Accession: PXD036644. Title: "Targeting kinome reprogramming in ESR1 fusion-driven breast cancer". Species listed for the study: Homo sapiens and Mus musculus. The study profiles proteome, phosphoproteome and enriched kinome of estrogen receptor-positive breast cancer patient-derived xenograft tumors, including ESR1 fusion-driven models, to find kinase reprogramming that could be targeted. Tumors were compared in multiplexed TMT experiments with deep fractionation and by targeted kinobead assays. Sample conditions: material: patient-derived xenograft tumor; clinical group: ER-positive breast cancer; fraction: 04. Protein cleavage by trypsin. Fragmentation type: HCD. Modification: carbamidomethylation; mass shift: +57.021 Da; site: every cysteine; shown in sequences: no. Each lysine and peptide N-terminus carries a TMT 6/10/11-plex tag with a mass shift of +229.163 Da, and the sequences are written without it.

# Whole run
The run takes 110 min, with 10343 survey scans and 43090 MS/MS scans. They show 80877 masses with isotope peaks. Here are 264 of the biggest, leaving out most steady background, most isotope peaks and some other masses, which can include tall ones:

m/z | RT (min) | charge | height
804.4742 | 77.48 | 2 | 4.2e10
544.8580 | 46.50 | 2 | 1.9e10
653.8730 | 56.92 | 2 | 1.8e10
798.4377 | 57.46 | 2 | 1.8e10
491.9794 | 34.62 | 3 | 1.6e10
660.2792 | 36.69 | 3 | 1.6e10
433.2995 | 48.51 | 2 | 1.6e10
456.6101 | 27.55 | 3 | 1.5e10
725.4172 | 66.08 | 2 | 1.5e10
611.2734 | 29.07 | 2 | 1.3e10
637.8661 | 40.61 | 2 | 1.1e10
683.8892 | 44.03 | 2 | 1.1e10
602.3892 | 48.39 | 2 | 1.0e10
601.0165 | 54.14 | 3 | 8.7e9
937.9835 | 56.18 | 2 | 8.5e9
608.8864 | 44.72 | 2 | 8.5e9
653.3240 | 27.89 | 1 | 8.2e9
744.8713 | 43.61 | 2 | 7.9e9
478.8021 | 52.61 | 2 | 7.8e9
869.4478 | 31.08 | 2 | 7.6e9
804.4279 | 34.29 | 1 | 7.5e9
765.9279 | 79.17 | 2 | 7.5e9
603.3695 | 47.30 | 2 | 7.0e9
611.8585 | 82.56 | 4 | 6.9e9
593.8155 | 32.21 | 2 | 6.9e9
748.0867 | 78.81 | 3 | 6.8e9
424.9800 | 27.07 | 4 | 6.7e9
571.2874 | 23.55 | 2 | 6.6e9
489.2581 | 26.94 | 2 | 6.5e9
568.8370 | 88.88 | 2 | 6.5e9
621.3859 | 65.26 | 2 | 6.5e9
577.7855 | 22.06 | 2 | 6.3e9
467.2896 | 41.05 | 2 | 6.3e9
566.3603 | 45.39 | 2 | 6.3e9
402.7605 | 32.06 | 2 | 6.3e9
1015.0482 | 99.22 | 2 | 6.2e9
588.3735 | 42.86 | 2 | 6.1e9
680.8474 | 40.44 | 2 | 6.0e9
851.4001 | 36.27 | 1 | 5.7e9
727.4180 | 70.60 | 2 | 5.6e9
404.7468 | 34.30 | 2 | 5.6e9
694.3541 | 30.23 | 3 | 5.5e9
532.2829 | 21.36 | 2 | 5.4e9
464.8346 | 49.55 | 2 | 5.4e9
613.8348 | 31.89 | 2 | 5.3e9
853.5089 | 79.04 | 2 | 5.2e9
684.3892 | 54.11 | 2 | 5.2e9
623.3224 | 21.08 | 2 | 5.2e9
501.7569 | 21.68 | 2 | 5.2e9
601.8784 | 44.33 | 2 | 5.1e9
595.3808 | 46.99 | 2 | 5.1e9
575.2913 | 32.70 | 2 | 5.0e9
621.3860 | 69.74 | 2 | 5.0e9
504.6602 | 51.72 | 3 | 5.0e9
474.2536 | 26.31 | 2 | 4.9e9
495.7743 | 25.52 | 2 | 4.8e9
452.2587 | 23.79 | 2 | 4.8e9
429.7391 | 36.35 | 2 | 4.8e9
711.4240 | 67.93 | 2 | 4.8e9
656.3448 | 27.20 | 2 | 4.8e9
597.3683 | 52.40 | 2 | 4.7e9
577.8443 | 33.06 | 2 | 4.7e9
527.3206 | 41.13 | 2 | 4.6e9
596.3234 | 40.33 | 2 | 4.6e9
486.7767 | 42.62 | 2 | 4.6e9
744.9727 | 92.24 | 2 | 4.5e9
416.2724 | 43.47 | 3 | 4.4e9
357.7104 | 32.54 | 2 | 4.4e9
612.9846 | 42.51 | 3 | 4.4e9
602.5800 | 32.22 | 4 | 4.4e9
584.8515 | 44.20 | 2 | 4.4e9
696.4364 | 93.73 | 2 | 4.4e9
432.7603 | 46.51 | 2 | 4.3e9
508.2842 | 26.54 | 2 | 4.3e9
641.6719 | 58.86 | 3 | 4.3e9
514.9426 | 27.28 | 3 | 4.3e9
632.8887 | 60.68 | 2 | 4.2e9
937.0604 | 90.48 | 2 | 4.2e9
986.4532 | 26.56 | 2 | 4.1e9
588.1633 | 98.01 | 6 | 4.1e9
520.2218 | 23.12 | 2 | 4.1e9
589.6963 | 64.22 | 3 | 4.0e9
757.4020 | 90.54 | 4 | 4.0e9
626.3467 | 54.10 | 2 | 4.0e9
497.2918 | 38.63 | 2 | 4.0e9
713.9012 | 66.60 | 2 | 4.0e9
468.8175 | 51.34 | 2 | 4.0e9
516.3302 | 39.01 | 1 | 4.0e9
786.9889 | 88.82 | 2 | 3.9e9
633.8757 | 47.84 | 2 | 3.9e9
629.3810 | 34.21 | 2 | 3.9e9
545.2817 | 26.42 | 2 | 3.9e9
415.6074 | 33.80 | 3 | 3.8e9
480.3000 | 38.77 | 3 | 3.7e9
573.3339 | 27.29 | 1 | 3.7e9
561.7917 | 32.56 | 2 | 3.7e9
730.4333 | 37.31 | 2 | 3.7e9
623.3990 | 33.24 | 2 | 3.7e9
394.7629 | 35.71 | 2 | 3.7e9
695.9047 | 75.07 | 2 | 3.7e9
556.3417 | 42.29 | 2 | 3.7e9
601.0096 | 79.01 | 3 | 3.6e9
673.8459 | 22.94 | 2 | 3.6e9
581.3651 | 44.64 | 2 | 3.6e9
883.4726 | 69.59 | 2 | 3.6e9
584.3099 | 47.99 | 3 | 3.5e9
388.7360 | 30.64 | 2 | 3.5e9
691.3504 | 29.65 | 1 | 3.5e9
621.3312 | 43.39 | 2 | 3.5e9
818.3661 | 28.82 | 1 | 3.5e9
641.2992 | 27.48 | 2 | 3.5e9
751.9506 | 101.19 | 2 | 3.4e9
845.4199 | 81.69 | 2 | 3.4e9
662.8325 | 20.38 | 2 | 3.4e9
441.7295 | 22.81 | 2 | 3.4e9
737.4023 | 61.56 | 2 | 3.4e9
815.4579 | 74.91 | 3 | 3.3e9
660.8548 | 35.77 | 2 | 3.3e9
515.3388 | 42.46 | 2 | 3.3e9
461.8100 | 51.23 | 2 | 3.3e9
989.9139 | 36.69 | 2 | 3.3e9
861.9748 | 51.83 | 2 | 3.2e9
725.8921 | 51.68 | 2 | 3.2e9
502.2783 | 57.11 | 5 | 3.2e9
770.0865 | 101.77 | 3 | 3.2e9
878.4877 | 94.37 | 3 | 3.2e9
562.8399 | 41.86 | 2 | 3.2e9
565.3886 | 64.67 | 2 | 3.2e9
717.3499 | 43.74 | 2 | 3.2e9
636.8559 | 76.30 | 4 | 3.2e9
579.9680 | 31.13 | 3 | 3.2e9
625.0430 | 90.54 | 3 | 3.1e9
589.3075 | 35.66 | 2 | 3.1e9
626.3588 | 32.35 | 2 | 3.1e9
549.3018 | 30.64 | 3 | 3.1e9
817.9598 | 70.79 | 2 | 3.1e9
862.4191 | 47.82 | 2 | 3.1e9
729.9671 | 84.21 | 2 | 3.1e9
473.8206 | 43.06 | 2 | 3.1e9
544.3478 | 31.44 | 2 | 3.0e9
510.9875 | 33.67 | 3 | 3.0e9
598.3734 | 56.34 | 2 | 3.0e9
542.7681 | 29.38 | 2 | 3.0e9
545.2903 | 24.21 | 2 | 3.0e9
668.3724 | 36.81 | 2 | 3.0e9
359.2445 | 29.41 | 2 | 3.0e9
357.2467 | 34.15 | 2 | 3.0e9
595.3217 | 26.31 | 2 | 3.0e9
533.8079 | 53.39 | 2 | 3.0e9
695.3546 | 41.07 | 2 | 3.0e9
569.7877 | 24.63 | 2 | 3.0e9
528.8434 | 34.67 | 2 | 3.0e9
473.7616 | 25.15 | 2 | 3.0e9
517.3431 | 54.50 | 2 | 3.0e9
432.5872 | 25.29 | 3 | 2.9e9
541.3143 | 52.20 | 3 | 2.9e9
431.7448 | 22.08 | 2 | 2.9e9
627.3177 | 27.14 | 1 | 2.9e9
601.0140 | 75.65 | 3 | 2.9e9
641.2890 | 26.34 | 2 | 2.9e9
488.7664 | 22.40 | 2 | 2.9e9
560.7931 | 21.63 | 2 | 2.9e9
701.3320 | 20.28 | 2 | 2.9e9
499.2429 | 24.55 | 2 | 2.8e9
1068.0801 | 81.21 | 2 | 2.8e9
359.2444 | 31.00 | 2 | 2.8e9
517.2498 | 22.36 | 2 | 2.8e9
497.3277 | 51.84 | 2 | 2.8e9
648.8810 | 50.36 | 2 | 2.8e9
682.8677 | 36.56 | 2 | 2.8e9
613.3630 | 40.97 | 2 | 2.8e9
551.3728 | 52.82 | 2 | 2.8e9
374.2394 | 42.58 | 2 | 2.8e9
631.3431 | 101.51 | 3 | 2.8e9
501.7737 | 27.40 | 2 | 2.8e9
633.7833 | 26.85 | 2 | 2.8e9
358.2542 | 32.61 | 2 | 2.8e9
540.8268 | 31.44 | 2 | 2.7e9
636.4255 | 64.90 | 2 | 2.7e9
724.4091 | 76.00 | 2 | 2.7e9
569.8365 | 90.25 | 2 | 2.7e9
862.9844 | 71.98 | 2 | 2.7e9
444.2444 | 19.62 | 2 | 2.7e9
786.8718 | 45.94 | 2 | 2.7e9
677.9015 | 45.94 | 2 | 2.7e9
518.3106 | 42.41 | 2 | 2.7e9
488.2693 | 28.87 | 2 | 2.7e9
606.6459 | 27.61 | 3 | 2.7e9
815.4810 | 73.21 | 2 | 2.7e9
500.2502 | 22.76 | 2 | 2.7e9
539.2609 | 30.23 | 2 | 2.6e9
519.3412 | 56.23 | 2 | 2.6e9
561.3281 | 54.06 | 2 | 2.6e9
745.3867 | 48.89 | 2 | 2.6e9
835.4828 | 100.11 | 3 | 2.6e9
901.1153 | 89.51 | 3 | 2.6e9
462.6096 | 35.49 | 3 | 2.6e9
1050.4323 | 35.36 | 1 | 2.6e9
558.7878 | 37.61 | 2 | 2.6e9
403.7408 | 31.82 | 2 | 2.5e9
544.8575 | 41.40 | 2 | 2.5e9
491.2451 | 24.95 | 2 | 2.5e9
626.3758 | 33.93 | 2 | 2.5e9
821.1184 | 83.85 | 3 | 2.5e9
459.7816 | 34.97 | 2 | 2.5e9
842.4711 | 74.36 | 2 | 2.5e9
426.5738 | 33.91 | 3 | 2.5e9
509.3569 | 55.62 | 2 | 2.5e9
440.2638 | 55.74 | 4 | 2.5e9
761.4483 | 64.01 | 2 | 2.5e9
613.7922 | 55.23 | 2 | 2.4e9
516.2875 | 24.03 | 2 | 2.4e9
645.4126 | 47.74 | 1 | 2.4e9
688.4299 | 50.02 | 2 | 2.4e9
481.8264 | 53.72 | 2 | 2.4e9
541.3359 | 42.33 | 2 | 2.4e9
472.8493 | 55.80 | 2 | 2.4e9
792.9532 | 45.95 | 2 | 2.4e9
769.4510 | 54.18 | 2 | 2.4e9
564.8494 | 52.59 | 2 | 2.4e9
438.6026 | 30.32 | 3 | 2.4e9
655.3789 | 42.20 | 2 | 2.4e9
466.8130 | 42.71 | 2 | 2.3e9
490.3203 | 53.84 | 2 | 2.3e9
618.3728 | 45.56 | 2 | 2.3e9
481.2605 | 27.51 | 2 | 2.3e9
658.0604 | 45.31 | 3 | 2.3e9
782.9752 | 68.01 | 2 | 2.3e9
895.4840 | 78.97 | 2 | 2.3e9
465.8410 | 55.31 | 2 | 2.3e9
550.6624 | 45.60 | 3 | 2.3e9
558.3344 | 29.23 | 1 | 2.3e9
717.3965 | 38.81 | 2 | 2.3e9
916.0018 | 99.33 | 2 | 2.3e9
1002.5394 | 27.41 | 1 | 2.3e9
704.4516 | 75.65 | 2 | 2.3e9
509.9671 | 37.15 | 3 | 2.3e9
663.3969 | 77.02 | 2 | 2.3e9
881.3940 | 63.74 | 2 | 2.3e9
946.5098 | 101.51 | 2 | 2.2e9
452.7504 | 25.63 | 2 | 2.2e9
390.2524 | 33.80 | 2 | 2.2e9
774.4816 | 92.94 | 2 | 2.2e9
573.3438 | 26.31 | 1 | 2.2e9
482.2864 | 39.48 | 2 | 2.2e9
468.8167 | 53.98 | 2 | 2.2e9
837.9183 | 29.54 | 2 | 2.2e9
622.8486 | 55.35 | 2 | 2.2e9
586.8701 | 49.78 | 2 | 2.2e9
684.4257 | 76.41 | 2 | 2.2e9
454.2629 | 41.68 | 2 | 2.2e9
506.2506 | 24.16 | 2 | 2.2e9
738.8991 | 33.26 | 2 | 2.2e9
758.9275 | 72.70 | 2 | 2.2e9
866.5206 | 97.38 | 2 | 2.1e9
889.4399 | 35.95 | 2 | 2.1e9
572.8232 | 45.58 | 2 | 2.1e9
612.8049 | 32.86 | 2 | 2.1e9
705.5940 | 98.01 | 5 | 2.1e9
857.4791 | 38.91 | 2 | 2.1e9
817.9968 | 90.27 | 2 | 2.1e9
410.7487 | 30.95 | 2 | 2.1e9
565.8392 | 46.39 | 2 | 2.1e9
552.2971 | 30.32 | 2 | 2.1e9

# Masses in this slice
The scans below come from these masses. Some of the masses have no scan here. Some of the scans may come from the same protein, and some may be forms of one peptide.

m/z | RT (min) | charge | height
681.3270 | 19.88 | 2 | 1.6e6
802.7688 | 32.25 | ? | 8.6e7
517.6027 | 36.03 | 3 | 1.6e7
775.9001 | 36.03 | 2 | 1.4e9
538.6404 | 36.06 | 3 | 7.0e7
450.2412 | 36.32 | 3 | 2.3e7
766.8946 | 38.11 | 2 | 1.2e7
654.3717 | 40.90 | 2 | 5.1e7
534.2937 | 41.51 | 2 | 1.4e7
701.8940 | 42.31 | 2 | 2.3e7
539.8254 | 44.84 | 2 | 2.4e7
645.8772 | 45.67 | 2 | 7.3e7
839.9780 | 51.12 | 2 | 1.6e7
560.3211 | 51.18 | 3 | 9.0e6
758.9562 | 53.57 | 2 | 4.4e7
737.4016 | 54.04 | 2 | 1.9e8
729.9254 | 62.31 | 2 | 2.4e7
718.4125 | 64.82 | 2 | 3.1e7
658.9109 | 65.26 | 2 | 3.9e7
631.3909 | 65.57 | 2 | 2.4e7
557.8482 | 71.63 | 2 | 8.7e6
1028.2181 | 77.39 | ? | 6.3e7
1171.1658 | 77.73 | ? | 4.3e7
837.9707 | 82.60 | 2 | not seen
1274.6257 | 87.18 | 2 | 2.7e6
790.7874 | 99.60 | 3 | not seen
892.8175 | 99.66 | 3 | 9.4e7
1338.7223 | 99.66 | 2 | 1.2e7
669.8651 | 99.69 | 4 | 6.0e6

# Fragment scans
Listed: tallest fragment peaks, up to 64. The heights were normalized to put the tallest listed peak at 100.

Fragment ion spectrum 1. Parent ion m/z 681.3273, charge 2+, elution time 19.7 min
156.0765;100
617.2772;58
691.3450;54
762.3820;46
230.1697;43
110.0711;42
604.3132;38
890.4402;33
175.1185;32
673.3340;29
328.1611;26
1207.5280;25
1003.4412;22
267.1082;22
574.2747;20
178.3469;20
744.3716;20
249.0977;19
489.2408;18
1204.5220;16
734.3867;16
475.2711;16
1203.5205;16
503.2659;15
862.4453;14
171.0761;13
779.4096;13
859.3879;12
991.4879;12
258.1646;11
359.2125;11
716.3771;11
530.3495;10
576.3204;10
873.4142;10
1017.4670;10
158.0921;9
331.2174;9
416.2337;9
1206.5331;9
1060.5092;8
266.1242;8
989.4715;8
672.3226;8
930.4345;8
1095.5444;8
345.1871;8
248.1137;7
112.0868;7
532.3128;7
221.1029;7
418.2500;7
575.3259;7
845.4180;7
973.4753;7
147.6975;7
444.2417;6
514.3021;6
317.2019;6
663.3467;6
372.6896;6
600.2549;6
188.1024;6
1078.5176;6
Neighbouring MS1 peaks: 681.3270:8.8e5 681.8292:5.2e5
Fragment matches:
156.08  y1
691.35  b5
762.38  b6
230.17  intact tag
110.07  Imm-H
604.31  b4
890.44  b7
673.33  b5-H2O
267.11  y2-NH3
744.37  b6-H2O
734.39  a6
475.27  b3
862.45  a7
991.49  b8
576.32  a4
873.41  b7-NH3
1060.51  b9-H2O
266.12  y2-H2O
672.32  precursor-H2O++
418.25  b2
973.48  b8-H2O
317.20  b1
663.35  a5
1078.52  b9
Best candidate: STGESAQTSQH, firm, 99%
From: Isoform 5 of Caspase-8 (CASP8, Q14790-5, Homo sapiens) (or a close relative)

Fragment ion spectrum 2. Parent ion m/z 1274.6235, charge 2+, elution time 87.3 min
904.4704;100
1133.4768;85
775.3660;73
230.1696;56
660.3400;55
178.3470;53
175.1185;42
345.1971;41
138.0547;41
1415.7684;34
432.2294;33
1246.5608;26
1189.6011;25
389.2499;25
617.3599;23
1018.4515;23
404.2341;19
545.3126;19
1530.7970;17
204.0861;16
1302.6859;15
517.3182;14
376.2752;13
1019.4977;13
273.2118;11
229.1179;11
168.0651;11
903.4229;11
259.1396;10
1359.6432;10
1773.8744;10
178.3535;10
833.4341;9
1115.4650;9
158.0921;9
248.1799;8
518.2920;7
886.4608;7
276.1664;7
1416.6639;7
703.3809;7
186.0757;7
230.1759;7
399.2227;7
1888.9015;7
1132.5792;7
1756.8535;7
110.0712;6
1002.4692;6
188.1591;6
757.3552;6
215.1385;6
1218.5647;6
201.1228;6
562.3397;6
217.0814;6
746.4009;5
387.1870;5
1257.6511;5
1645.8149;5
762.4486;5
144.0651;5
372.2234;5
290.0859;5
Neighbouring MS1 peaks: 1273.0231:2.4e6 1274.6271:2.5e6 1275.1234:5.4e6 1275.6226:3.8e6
Fragment matches:
904.47  y8
1133.48  b8
775.37  b5
230.17  intact tag
660.34  b4
175.12  y1
345.20  b1
1415.77  y13
432.23  b2
1246.56  b9
1189.60  y11
389.25  y3
617.36  y5
1018.45  b7
404.23  a2
545.31  b3
1530.80  y14
1302.69  y12
517.32  a3
1019.50  y9
229.12  internal LD
903.42  b6
259.14  y2-NH3
1359.64  b10
1773.87  y16
833.43  y7
1115.47  b8-H2O
158.09  y1-NH3
518.29  y4
886.46  y8-H2O
276.17  y2
1416.66  b11
399.22  internal DLLG
1888.90  y17
1132.58  y10
1756.85  y16-NH3
1002.47  y18++
757.36  b5-H2O
215.14  internal LT
1218.56  a9
201.12  internal SL
217.08  internal SE
746.40  y6
387.19  internal LDAS
1645.81  y15
372.22  y3-NH3
Best candidate: DSLDDQDDLLGLDASEVELTR, firm, 99%
From: CCN family member 1 (Ccn1, P18406, Mus musculus)

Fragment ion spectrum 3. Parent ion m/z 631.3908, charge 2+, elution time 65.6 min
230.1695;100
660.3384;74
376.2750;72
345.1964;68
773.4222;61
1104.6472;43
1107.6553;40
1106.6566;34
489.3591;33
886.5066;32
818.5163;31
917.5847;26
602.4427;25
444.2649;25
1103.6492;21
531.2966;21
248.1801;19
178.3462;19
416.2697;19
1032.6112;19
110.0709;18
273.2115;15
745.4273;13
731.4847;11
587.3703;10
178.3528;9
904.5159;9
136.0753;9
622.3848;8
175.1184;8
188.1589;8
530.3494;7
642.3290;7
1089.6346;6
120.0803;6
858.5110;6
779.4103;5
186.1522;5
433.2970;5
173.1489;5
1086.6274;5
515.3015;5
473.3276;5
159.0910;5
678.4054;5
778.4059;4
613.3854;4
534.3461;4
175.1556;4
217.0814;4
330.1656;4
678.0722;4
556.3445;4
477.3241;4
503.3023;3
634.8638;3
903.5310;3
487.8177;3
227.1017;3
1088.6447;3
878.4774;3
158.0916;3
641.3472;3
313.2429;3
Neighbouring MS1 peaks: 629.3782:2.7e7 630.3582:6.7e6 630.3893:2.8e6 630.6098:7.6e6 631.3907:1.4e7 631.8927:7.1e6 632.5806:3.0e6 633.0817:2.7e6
Fragment matches:
230.17  intact tag
660.34  b4
376.28  y1
345.20  b1
773.42  b5
489.36  y2
886.51  b6
818.52  y5
917.58  y6
602.44  y3
444.26  b2
531.30  b3
416.27  a2
745.43  a5
731.48  y4
622.38  precursor-H2O++
642.33  b4-H2O
858.51  a6
217.08  internal SE
330.17  internal SEL
503.30  a3
Best candidate: DVSELLK, firm, 99%
From: Centromere protein F (CENPF, P49454, Homo sapiens) (or a close relative)

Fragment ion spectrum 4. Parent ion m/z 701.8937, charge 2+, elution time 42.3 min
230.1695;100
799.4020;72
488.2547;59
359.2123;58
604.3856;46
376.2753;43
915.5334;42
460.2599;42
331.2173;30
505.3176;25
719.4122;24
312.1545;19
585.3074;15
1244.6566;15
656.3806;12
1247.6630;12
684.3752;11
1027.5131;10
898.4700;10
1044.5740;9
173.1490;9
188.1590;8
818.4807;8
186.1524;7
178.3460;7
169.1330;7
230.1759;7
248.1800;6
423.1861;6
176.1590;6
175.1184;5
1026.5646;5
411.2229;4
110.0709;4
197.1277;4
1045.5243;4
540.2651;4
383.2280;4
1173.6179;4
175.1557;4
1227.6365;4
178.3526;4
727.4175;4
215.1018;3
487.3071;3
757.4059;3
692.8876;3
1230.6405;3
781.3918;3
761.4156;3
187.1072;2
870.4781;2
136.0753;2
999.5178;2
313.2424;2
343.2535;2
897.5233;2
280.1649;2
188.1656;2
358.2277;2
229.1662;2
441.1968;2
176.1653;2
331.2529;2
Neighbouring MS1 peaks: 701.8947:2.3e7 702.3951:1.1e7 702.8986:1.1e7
Fragment matches:
230.17  intact tag
799.40  b5
488.25  b2
359.21  b1
604.39  y3
376.28  y1
915.53  y6
460.26  a2
331.22  a1
505.32  y2
719.41  y4
312.15  internal PVD
585.31  b3
656.38  a4
684.38  b4
1027.51  b7
898.47  b6
1044.57  y7
818.48  y5
169.13  internal PV-CO
1026.56  y7-H2O
411.22  internal PVDV
197.13  internal PV
540.27  internal PVDVE
215.10  internal VD
487.31  y2-H2O
692.89  precursor-H2O++
781.39  b5-H2O
187.11  internal VD-CO
870.48  a6
999.52  a7
897.52  y6-H2O
441.20  internal EPVD
Best candidate: EEPVDVEK, firm, 99%
From: E3 ubiquitin-protein ligase HERC2 (HERC2, O95714, Homo sapiens) (or a close relative)

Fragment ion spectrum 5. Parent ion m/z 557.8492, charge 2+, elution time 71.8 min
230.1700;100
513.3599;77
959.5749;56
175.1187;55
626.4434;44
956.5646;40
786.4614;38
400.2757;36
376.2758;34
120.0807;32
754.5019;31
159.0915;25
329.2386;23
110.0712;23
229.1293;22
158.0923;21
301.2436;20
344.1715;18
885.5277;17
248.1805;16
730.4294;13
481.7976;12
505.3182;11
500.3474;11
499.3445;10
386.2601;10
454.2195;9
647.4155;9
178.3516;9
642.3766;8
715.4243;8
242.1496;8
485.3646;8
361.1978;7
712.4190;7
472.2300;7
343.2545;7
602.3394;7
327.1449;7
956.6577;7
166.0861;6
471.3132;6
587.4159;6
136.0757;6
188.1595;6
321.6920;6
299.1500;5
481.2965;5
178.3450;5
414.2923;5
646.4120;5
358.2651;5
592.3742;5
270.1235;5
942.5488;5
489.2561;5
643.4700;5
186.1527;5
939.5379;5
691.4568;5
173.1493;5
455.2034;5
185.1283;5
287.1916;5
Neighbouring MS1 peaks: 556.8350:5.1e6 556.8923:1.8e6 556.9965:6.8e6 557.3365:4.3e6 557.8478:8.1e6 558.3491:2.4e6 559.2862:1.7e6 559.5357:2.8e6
Fragment matches:
230.17  intact tag
513.36  b3
175.12  y1
626.44  b4
786.46  y6
400.28  b2
754.50  b5
159.09  Imm-W
329.24  b1
158.09  y1-NH3
301.24  a1
344.17  y2-NH3
715.42  y5
242.15  internal IQ
485.36  a3
361.20  y2
472.23  y3-NH3
602.34  y4
489.26  y3
185.13  internal AL
Best candidate: VALIQWR, firm, 99%
From: Serine/threonine-protein kinase WNK2 (WNK2, Q9Y3S1, Homo sapiens)

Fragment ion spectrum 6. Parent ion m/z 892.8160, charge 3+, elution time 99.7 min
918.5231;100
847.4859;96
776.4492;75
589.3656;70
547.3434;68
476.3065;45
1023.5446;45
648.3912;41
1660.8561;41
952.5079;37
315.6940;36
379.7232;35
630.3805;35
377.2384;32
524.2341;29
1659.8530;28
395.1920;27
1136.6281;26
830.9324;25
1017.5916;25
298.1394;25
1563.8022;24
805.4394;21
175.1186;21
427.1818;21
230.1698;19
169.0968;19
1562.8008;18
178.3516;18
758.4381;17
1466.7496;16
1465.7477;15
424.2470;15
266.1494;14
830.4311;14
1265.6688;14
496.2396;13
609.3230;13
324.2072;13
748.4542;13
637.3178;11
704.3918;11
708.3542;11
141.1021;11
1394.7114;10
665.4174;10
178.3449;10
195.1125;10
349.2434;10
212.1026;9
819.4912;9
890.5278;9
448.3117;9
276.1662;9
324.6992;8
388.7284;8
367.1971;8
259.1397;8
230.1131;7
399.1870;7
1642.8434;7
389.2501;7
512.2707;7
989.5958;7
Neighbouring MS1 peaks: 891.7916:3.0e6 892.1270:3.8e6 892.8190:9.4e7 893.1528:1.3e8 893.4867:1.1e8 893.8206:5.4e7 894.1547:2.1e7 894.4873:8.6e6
Fragment matches:
918.52  b7
847.49  b6
776.45  b5
589.37  y5
547.34  b3
476.31  b2
1023.54  y9
648.39  b4
1660.86  y15 13C
952.51  y8
630.38  b4-H2O
377.24  b1
524.23  internal PPAEE
1659.85  y15
395.19  internal PPAE
1136.63  y10
830.93  y15++ 13C
1017.59  b8
298.14  internal PAE
1563.80  y14 13C
805.44  y7
175.12  y1
427.18  internal PAEE
230.17  intact tag
169.10  internal PA
1562.80  y14
758.44  b5-H2O
1466.75  y13 13C
1465.75  y13
266.15  internal PPA
830.43  y15++
1265.67  y11
748.45  a5
637.32  internal PPAEEL
704.39  y6
141.10  internal PA-CO
1394.71  y12
195.11  internal PP
349.24  a1
212.10  internal TQ-H2O
819.49  a6
890.53  a7
448.31  a2
276.17  y2
259.14  y2-NH3
230.11  internal TQ
1642.84  y15-NH3
389.25  y3
512.27  y9++
989.60  a8
Best candidate: FVATQAAVPPAEELAFTDSLITR, firm, 99%
From: Geranylgeranyl transferase type-2 subunit alpha (RABGGTA, Q92696, Homo sapiens)

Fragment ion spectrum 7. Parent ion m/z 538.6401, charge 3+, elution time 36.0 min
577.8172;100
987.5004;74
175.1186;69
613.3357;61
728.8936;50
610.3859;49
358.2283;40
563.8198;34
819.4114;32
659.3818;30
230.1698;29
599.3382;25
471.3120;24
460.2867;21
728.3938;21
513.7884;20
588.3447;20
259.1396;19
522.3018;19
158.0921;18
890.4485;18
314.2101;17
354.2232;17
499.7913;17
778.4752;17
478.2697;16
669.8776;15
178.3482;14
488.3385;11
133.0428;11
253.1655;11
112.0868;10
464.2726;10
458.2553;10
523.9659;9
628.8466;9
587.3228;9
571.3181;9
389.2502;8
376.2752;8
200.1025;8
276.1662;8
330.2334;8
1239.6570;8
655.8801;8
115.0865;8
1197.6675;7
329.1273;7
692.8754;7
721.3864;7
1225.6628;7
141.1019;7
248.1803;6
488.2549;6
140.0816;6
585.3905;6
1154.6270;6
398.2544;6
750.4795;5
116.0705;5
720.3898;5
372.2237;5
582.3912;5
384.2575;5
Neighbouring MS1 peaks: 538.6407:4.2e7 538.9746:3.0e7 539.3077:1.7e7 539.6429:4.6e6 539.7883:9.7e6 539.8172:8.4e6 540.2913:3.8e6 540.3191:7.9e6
Fragment matches:
577.82  b8++
987.50  y9
175.12  y1
613.34  b9++
610.39  b3-NH3
358.23  b1
819.41  y7
659.38  y6
230.17  intact tag
471.31  b2
460.29  y4
513.79  b7++
588.34  y5
259.14  y2-NH3
158.09  y1-NH3
890.45  y8
314.21  b3++
354.22  b4-NH3++
778.48  b5-NH3
478.27  b6++
669.88  b10++
133.04  Imm-C(cam)
112.09  Imm-R-NH3
628.85  y11++
571.32  y5-NH3
389.25  y3
200.10  internal AQ
276.17  y2
330.23  a1
1239.66  y11-NH3
1197.67  a9
329.13  internal PAC
1225.66  b9
1154.63  b8
398.25  b5++
372.22  y3-NH3
Best candidate: QLRPACAQALTR, firm, 99%
From: Mitochondrial Rho GTPase 2 (RHOT2, Q8IXI1, Homo sapiens)

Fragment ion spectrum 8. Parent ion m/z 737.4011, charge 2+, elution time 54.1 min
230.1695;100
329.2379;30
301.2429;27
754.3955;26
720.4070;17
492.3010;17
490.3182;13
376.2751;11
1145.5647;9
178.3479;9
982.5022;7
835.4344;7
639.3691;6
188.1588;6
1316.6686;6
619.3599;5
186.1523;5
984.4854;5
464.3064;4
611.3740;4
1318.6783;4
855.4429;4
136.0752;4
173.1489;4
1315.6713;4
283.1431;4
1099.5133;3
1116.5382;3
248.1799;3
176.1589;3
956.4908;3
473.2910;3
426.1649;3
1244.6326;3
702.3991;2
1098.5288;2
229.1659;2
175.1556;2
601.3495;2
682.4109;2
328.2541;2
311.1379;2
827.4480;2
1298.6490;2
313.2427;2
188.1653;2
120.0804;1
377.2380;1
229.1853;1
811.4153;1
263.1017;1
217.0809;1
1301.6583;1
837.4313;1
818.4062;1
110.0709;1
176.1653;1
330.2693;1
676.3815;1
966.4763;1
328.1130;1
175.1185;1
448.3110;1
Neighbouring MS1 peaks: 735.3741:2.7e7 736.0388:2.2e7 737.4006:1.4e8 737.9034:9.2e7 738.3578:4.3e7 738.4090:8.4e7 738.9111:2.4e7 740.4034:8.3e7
Fragment matches:
230.17  intact tag
329.24  b1
301.24  a1
754.40  b4
720.41  y4
492.30  b2
490.32  y2
376.28  y1
1145.56  y7
982.50  y6
835.43  y5
639.37  b3
619.36  y3
984.49  b6
464.31  a2
611.37  a3
855.44  b5
136.08  Imm-Y
283.14  internal YF-CO
956.49  a6
473.29  y2-NH3
426.16  internal YFD
702.40  y4-H2O
1098.53  b7
601.35  y3-H2O
311.14  internal YF
827.45  a5
120.08  Imm-F
263.10  internal FD
217.08  internal DT
837.43  b5-H2O
818.41  y5-NH3
966.48  b6-H2O
Best candidate: VYFDTENK, firm, 99%
From: Elongation factor G, mitochondrial (GFM1, Q96RP9, Homo sapiens)

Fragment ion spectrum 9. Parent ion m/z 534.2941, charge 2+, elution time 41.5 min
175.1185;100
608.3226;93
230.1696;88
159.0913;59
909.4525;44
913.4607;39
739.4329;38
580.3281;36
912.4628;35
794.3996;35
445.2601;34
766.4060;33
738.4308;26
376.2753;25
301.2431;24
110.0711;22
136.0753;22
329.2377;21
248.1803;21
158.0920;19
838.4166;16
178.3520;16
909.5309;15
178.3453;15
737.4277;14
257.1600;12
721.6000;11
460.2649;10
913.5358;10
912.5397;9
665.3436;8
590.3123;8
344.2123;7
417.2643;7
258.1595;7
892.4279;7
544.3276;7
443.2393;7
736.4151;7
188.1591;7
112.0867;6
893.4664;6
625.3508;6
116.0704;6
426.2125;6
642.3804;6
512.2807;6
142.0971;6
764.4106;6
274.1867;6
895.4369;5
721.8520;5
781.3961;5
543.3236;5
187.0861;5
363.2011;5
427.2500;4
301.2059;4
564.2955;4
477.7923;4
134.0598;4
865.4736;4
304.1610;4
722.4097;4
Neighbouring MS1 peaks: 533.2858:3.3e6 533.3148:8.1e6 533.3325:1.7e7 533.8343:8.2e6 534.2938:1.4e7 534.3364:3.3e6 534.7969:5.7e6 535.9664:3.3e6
Fragment matches:
175.12  y1
608.32  b4
230.17  intact tag
159.09  Imm-W
580.33  a4
794.40  b5
445.26  b3
766.41  a5
136.08  Imm-Y
158.09  y1-NH3
257.16  y2-NH3
460.26  y3
590.31  b4-H2O
344.21  b2
417.26  a3
443.24  y3-NH3
112.09  Imm-R-NH3
893.47  b6
274.19  y2
781.40  y6
427.25  b3-H2O
865.47  a6
Best candidate: GGTYWVR, firm, 99%
From: E3 ubiquitin-protein ligase HERC2 (HERC2, O95714, Homo sapiens)

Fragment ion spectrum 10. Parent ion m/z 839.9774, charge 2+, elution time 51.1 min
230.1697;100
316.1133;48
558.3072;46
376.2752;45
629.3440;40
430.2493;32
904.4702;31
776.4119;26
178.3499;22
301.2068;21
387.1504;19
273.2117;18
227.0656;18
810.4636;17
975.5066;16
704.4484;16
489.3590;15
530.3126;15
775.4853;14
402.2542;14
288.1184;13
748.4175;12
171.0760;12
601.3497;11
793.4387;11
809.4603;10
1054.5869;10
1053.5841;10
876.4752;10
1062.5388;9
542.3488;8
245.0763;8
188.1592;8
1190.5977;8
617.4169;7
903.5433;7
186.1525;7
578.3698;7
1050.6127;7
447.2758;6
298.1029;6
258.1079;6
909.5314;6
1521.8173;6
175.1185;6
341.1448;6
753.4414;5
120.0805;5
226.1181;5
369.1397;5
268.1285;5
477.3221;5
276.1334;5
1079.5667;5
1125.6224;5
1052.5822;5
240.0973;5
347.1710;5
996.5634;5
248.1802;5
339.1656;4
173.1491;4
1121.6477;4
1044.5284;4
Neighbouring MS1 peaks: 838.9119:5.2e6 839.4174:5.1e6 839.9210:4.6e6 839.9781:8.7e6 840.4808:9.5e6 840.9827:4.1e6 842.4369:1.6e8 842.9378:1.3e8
Fragment matches:
230.17  intact tag
558.31  b3
376.28  y1
629.34  b4
430.25  b2
904.47  b6
776.41  b5
301.21  b1
273.21  a1
975.51  b7
704.45  y4
489.36  y2
530.31  a3
775.49  y5
402.25  a2
748.42  a5
601.35  a4
876.48  a6
1062.54  b8
1190.60  b9
617.42  y3
903.54  y6
1050.61  y7
258.11  internal EQ
120.08  Imm-F
276.13  internal FQ
240.10  internal EQ-H2O
347.17  internal QAF
1121.65  y8
1044.53  b8-H2O
Best candidate: AEQAFQASQIK, firm, 99%
From: Centromere protein F (CENPF, P49454, Homo sapiens)

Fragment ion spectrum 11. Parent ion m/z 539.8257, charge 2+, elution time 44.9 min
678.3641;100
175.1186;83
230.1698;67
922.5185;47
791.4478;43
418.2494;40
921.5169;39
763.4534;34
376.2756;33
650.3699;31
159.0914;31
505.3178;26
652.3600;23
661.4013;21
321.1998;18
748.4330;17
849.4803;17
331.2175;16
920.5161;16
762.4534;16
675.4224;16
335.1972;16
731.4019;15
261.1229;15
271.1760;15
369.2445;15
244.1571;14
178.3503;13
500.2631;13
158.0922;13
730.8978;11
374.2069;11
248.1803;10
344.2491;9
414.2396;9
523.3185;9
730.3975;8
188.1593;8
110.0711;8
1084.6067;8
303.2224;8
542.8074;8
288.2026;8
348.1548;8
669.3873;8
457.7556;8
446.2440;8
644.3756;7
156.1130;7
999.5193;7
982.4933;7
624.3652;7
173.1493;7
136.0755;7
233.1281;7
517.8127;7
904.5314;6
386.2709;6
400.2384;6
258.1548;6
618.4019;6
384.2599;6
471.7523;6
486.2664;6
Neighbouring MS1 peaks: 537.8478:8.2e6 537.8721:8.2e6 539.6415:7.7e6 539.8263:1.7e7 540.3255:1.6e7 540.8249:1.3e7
Fragment matches:
678.36  b4
175.12  y1
230.17  intact tag
791.45  b5
418.25  b2
763.45  a5
650.37  a4
661.40  y5
748.43  y6
331.22  b1
731.40  y6-NH3
271.18  y2-NH3
158.09  y1-NH3
374.21  internal PYI
303.22  a1
288.20  y2
348.15  internal SPY
644.38  y5-NH3
136.08  Imm-Y
904.53  b6
400.24  b2-H2O
384.26  y3-NH3
Best candidate: TSPYILR, firm, 98%
From: Centromere protein F (CENPF, P49454, Homo sapiens)
Likely also present: RPGEWSGLEK, charge 3, m/z 539.64; its peaks: y1 376.28, y2 505.32, y3 618.40, b4 669.39, y4 675.42, y5 762.45, b7 999.52

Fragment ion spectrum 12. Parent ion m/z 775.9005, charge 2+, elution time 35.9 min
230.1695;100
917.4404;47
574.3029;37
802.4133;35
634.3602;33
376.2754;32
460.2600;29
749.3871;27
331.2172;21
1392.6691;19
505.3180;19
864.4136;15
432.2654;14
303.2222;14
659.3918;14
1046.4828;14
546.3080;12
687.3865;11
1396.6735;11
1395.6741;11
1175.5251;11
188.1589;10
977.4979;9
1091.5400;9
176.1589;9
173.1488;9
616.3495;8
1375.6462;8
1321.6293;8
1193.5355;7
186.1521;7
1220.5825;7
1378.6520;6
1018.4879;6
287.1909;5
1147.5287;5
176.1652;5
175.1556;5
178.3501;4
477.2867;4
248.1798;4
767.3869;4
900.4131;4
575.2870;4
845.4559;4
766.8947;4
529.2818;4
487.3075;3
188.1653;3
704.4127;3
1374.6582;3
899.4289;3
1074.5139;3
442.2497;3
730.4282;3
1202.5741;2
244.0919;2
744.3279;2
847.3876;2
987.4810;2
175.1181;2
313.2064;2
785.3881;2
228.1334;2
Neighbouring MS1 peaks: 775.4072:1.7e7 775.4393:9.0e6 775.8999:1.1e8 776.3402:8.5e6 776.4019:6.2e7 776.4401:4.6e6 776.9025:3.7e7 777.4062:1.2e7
Fragment matches:
230.17  intact tag
917.44  b6
574.30  b3
802.41  b5
634.36  y3
376.28  y1
460.26  b2
749.39  y4
331.22  b1
505.32  y2
864.41  y5
432.27  a2
303.22  a1
659.39  a4
1046.48  b7
546.31  a3
687.39  b4
1175.53  b8
977.50  y6
1091.54  y7
616.35  y3-H2O
1220.58  y8
1018.49  a7
1147.53  a8
767.39  precursor-NH3++
900.41  b6-NH3
766.89  precursor-H2O++
487.31  y2-H2O
899.43  b6-H2O
1074.51  y7-NH3
442.25  b2-H2O
1202.57  y8-H2O
244.09  internal EN
847.39  y5-NH3
785.39  b5-NH3
228.13  internal NL
Best candidate: TENLDDEEK, firm, 99%
From: Plastin-2 (Lcp1, Q61233, Mus musculus)

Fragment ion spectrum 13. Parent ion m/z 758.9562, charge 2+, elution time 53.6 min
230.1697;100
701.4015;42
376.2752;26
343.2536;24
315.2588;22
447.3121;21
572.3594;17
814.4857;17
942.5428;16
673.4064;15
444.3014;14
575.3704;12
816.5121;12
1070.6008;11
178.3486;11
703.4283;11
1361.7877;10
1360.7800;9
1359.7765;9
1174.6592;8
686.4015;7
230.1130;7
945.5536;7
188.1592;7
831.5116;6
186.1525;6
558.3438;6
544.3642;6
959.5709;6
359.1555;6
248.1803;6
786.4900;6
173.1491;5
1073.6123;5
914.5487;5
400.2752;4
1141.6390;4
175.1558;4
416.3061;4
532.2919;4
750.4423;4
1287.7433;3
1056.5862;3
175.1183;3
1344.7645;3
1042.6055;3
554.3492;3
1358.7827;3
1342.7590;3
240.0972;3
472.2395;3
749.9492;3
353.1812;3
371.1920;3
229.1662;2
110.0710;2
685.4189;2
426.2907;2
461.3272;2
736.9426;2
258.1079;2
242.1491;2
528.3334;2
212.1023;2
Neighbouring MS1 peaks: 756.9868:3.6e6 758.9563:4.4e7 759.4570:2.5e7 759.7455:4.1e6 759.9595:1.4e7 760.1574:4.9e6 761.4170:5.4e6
Fragment matches:
230.17  intact tag
701.40  b4
376.28  y1
343.25  b1
315.26  a1
447.31  y2
572.36  b3
814.49  b5
942.54  b6
673.41  a4
444.30  b2
575.37  y3
816.51  y5
1070.60  b7
703.43  y4
1174.66  y8
686.40  y4-NH3
230.11  internal TQ
945.55  y6
558.34  y3-NH3
544.36  a3
359.16  internal TQE
786.49  a5
1073.61  y7
914.55  a6
1141.64  b8
416.31  a2
750.44  precursor-NH3++
1056.59  y7-NH3
1042.61  a7
554.35  b3-H2O
240.10  internal QE-H2O
472.24  internal TQEL
749.95  precursor-H2O++
353.18  internal QEL-H2O
371.19  internal QEL
685.42  y4-H2O
426.29  b2-H2O
258.11  internal QE
242.15  internal LQ
212.10  internal TQ-H2O
Best candidate: LTQELQQAK, firm, 99%
From: Centromere protein F (CENPF, P49454, Homo sapiens)

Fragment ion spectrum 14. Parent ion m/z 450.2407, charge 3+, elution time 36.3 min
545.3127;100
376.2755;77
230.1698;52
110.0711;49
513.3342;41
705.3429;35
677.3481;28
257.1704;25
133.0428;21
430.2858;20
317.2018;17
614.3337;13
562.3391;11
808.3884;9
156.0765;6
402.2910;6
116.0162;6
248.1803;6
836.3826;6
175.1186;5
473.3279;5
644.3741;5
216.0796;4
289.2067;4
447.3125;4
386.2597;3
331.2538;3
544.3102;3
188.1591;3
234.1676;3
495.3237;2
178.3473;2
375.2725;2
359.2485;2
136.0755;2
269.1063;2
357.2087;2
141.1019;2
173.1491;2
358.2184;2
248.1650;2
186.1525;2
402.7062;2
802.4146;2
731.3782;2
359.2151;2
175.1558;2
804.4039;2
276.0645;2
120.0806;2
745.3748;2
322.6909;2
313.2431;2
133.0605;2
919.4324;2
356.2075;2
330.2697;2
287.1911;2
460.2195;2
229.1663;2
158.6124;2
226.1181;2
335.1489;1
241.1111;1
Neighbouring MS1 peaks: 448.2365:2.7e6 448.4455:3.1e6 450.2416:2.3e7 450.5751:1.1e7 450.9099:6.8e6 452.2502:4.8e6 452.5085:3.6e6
Fragment matches:
545.31  b3
376.28  y1
230.17  intact tag
110.07  Imm-H
513.33  y2
705.34  b4
677.35  a4
257.17  y2++
133.04  Imm-C(cam)
430.29  b2
317.20  b1
808.39  a5
402.29  a2
836.38  b5
644.37  y3
289.21  a1
495.32  y2-H2O
359.25  y1-NH3
269.11  internal MH
402.71  y4++
804.40  y4
276.06  internal DC
322.69  y3++
919.43  y5
460.22  y5++
241.11  internal MH-CO
Best candidate: SLDCMHK, firm, 99%
From: Centromere protein F (CENPF, P49454, Homo sapiens)

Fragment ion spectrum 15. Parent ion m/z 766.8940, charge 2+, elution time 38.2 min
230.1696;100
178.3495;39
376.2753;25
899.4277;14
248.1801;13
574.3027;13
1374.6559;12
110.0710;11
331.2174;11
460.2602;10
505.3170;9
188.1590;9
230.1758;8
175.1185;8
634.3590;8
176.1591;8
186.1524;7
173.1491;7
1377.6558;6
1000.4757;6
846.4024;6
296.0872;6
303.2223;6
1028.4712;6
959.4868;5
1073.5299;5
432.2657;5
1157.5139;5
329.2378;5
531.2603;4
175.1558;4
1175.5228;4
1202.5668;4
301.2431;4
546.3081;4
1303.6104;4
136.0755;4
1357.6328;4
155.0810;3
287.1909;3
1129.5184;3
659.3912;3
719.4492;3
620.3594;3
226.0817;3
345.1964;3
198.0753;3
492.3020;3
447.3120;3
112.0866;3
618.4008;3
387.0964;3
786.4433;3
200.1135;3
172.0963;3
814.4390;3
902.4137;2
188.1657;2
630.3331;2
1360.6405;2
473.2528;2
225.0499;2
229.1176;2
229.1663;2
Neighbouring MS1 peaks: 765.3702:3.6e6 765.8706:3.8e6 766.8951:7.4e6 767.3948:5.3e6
Fragment matches:
230.17  intact tag
376.28  y1
899.43  b6
574.30  b3
331.22  b1
460.26  b2
505.32  y2
634.36  y3
1000.48  a7
846.40  y5
303.22  a1
1028.47  b7
959.49  y6
1073.53  y7
432.27  a2
1157.51  b8
1202.57  y8
546.31  a3
1129.52  a8
Best candidate: TENLD(-18.01)DEEK, tentative, 45%; else TENLDD(-18.01)EEK, tentative, 45%
Too few site-determining ions to place the modification firmly.
From: Plastin-2 (Lcp1, Q61233, Mus musculus)

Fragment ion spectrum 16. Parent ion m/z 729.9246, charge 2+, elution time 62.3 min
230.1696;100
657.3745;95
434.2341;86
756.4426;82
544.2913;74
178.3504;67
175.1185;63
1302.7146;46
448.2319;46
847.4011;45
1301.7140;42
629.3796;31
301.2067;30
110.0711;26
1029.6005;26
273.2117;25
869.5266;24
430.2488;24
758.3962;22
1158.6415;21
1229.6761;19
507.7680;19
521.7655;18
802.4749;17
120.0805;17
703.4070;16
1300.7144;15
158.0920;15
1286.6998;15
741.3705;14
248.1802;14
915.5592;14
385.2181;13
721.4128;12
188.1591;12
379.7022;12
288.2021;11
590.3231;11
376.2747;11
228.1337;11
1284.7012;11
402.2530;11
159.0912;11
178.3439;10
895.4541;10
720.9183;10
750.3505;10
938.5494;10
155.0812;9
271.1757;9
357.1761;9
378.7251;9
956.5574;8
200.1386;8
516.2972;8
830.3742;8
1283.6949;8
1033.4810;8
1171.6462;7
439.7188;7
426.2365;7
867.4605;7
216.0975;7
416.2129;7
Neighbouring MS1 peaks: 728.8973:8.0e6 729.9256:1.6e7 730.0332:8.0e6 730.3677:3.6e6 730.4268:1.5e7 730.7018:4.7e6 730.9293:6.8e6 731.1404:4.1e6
Fragment matches:
230.17  intact tag
657.37  b4
756.44  b5
544.29  b3
175.12  y1
629.38  a4
301.21  b1
1029.60  y9
273.21  a1
869.53  b6
430.25  b2
1158.64  y10
802.47  y7
703.41  y6
158.09  y1-NH3
915.56  y8
385.22  y3-NH3
721.41  precursor-NH3++
288.20  y2
590.32  y5
228.13  internal NL
720.92  precursor-H2O++
938.55  b7-H2O
271.18  y2-NH3
357.18  internal ENL
956.56  b7
200.14  internal NL-CO
516.30  a3
1171.65  b9
216.10  internal TN
416.21  internal LSTN
Best candidate: AENLVLSTNLR, firm, 99%
From: Centromere protein F (CENPF, P49454, Homo sapiens)
Likely also present: RDEAGHFLWPGFGENAR, charge 3, m/z 730.03; its peaks: y7 750.35, b5 758.40, y8 847.40, b6 895.45, y9 1033.48

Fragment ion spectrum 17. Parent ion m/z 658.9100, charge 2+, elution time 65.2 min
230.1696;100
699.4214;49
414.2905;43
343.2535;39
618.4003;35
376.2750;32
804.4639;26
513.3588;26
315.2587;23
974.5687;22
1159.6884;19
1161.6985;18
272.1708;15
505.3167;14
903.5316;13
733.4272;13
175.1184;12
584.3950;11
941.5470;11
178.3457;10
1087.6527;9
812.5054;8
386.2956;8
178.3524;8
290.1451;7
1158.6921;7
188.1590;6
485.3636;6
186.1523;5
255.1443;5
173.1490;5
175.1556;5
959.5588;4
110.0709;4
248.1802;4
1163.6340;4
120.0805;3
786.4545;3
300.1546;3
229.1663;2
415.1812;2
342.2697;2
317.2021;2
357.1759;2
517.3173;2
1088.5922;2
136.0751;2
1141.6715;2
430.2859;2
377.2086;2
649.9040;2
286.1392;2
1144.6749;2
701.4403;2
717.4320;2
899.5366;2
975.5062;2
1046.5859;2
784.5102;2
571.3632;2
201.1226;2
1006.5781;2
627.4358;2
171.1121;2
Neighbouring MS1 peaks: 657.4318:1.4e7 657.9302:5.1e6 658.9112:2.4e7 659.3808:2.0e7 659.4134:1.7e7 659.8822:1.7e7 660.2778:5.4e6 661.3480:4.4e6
Fragment matches:
230.17  intact tag
699.42  b5
414.29  b2
343.25  b1
618.40  y3
376.28  y1
804.46  y5
513.36  b3
315.26  a1
974.57  y7
505.32  y2
903.53  y6
733.43  y4
584.40  b4
941.55  b7
812.51  b6
386.30  a2
485.36  a3
786.45  y5-H2O
300.15  internal ADL
357.18  internal AVAD
649.90  precursor-H2O++
286.14  internal VAD
784.51  a6
171.11  internal AV
Best candidate: LAVADLEK, firm, 99%
From: Centromere protein F (CENPF, P49454, Homo sapiens)

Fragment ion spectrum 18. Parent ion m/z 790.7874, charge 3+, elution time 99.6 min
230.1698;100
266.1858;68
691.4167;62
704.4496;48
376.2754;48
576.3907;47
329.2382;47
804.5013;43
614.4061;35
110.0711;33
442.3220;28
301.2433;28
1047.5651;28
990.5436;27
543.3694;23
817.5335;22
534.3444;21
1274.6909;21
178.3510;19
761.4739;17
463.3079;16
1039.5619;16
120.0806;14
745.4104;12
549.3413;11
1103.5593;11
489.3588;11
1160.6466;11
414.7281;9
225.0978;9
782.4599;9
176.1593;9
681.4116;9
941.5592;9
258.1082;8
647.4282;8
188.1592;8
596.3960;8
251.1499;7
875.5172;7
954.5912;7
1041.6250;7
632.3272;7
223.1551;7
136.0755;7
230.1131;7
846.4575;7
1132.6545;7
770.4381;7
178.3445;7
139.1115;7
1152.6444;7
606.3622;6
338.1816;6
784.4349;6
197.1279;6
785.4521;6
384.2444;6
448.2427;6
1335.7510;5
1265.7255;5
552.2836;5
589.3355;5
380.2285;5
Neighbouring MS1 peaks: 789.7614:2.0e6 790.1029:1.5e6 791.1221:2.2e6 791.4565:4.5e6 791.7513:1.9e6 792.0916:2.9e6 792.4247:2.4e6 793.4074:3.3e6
Fragment matches:
230.17  intact tag
704.45  y5
376.28  y1
110.07  Imm-H
817.53  y6
534.34  y3
463.31  y2
1039.56  b8-CH4SO
745.41  b5
1103.56  b8
782.46  b6-CH4SO
681.41  b5-CH4SO
647.43  y4
954.59  y7
1041.63  y8
632.33  b4
223.16  y2-H2O++
846.46  b6
1152.64  b9-CH4SO
338.18  internal LSH
384.24  b2-CH4SO
448.24  b2
1265.73  b10-CH4SO
Best candidate: M(+15.99)APSLTQEILSHLGLASK, firm, 99%
From: Annexin A9 (ANXA9, O76027, Homo sapiens)

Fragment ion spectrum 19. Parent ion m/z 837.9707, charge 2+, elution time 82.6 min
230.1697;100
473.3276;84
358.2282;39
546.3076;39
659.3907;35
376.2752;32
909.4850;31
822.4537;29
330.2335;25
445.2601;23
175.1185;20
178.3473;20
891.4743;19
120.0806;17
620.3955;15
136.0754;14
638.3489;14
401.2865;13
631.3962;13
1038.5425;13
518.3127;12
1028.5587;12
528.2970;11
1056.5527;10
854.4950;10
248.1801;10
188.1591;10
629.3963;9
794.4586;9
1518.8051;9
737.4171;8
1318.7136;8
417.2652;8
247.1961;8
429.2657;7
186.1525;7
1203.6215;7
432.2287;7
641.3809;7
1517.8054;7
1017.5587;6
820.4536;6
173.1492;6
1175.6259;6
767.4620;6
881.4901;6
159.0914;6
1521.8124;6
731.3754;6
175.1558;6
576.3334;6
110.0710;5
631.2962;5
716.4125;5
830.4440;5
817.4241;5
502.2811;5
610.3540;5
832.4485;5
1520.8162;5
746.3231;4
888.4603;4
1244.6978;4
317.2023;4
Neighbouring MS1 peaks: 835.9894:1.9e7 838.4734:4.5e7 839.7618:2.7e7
Fragment matches:
230.17  intact tag
358.23  b1
330.23  a1
175.12  y1
120.08  Imm-F
401.29  y3
629.40  y5
429.27  b2
576.33  b3
832.45  b6
Best candidate: QAFAGQVDLDLLR, firm, 99%
From: E3 ubiquitin-protein ligase HERC2 (HERC2, O95714, Homo sapiens) (or a close relative)
Likely also present: QSTLYSFFPK, charge 2, m/z 838.47; its peaks: y1 376.28, b2 445.26, y2 473.33, b3 546.31, y3 620.40, b4 659.39, y4 767.46, b5 822.45, y5 854.50, b6 909.49, y6 1017.56, b7 1056.55, b8 1203.62, y9 1318.71

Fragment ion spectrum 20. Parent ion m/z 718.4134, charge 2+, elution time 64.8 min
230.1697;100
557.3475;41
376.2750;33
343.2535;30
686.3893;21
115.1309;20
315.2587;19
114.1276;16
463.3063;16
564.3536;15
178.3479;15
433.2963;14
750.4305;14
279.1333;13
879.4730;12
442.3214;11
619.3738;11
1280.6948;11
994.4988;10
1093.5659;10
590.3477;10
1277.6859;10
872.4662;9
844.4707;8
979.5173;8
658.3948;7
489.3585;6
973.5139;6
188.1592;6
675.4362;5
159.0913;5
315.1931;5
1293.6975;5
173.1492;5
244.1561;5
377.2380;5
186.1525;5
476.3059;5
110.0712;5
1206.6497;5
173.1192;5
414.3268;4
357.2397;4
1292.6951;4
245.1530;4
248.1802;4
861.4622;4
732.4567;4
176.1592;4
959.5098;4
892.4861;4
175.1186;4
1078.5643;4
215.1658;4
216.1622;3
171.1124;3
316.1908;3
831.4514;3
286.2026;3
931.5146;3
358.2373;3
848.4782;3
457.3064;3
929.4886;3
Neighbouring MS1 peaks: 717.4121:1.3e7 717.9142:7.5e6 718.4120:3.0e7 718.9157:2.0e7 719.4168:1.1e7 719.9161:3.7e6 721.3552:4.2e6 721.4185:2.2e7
Fragment matches:
230.17  intact tag
557.35  b3
376.28  y1
343.25  b1
686.39  b4
315.26  a1
463.31  y2
564.35  y3
750.43  y4
879.47  y5
442.32  b2
994.50  y6
1093.57  y7
872.47  b5
844.47  a5
658.39  a4
973.51  b6
159.09  Imm-W
414.33  a2
861.46  y5-H2O
Best candidate: LVDEWTSK, firm, 99%
From: Serine/threonine-protein kinase WNK2 (WNK2, Q9Y3S1, Homo sapiens)

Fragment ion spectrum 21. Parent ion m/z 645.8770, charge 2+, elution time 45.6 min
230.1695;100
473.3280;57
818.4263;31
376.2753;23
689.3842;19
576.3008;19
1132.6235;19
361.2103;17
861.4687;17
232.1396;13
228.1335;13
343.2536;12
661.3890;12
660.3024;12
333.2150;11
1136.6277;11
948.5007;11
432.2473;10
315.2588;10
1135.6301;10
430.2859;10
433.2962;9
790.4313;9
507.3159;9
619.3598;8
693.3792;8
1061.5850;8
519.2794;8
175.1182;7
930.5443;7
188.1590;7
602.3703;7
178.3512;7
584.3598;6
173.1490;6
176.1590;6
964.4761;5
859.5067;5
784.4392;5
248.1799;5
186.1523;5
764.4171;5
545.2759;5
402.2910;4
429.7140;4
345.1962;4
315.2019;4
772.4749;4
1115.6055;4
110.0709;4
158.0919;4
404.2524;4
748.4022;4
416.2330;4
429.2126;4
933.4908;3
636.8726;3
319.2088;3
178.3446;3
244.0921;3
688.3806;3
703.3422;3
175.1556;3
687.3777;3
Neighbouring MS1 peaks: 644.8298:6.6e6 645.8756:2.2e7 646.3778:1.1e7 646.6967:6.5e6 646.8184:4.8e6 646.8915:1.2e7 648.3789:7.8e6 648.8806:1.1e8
Fragment matches:
230.17  intact tag
473.33  y2
818.43  b6
376.28  y1
689.38  b5
576.30  b4
361.21  b1
661.39  a5
333.22  a1
432.25  b2
790.43  a6
519.28  b3
930.54  y7
602.37  y3
584.36  y3-H2O
859.51  y6
772.47  y5
404.25  a2
636.87  precursor-H2O++
Best candidate: MASGLEPK, firm, 99%
From: Thromboxane-A synthase (Tbxas1, P36423, Mus musculus)

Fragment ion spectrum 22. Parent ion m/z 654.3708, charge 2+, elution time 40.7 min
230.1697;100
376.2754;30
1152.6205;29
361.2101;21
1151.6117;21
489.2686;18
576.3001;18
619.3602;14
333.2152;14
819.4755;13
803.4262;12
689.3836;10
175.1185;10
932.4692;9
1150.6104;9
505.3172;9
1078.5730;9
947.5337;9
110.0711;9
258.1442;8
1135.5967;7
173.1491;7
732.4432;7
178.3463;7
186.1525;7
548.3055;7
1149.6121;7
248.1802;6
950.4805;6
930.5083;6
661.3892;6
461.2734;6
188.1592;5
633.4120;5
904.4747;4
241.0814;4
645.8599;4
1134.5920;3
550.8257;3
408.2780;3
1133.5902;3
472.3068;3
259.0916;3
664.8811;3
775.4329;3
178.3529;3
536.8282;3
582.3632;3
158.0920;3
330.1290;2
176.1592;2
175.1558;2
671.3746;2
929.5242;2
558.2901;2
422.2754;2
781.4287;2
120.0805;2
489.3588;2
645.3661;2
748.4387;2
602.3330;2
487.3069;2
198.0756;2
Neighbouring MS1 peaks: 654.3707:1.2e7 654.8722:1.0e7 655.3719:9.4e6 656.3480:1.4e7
Fragment matches:
230.17  intact tag
376.28  y1
361.21  b1
489.27  b2
576.30  b3
619.36  y3
333.22  a1
819.48  y5
803.43  b5
689.38  b4
932.47  b6
505.32  y2
947.53  y6
732.44  y4
548.31  a3
930.51  y6-NH3
661.39  a4
461.27  a2
904.47  a6
645.86  precursor-NH3++
775.43  a5
671.37  b4-H2O
929.52  y6-H2O
558.29  b3-H2O
645.37  precursor-H2O++
602.33  y3-NH3
487.31  y2-H2O
Best candidate: MQSLNEK, firm, 99%
From: Isoform 4 of Inhibitor of nuclear factor kappa-B kinase-interacting protein (IKBIP, Q70UQ0-4, Homo sapiens)

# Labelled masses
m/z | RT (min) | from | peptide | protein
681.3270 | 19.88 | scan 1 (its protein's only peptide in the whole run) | STGESAQTSQH | CASP8 (or a close relative) (rests on one peptide)
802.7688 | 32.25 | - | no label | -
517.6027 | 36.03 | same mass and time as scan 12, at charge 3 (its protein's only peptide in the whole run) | TENLDDEEK | Lcp1 (rests on one peptide)
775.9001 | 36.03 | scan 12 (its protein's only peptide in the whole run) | TENLDDEEK | Lcp1 (rests on one peptide)
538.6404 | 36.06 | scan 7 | QLRPACAQALTR | RHOT2
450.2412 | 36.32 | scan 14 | SLDCMHK | CENPF
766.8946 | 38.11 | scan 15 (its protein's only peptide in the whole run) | TENLD(-18.01)DEEK (site uncertain) | Lcp1 (rests on one peptide)
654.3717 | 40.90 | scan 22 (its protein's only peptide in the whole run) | MQSLNEK | IKBIP (rests on one peptide)
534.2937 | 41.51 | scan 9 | GGTYWVR | HERC2
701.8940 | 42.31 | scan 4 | EEPVDVEK | HERC2 (or a close relative)
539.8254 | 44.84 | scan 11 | TSPYILR | CENPF
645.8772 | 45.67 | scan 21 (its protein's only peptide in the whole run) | MASGLEPK | Tbxas1 (rests on one peptide)
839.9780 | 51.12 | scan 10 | AEQAFQASQIK | CENPF
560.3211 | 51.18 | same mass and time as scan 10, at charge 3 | AEQAFQASQIK | CENPF
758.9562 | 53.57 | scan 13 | LTQELQQAK | CENPF
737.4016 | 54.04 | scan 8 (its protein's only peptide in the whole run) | VYFDTENK | GFM1 (rests on one peptide)
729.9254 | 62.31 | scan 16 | AENLVLSTNLR | CENPF
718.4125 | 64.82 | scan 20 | LVDEWTSK | WNK2
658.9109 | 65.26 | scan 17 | LAVADLEK | CENPF
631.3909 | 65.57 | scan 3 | DVSELLK | CENPF (or a close relative)
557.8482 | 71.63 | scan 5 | VALIQWR | WNK2
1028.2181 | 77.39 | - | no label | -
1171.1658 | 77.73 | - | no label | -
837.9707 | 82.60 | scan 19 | QAFAGQVDLDLLR | HERC2 (or a close relative)
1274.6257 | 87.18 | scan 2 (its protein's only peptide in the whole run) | DSLDDQDDLLGLDASEVELTR | Ccn1 (rests on one peptide)
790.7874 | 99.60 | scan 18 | M(+15.99)APSLTQEILSHLGLASK | ANXA9
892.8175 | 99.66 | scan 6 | FVATQAAVPPAEELAFTDSLITR | RABGGTA
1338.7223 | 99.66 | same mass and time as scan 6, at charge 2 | FVATQAAVPPAEELAFTDSLITR | RABGGTA
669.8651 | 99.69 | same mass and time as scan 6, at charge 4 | FVATQAAVPPAEELAFTDSLITR | RABGGTA

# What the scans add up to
- Scans 3, 10, 11, 13, 14, 16 and 17: 7 peptides of Centromere protein F (CENPF, P49454, Homo sapiens). These scans cover residues 421-429, 463-473, 558-565, 1444-1454, 2022-2028, 2677-2683 and 2997-3003 of its 3114 residues. 1 of the peptides could also come from a close relative.
- Scans 4, 9 and 19: 3 peptides of E3 ubiquitin-protein ligase HERC2 (HERC2, O95714, Homo sapiens). These scans cover residues 1646-1653, 2305-2317 and 2615-2621 of its 4834 residues. 2 of the peptides could also come from a close relative.
- Scans 5 and 20: 2 peptides of Serine/threonine-protein kinase WNK2 (WNK2, Q9Y3S1, Homo sapiens). These scans cover residues 536-542 and 2165-2172 of its 2297 residues.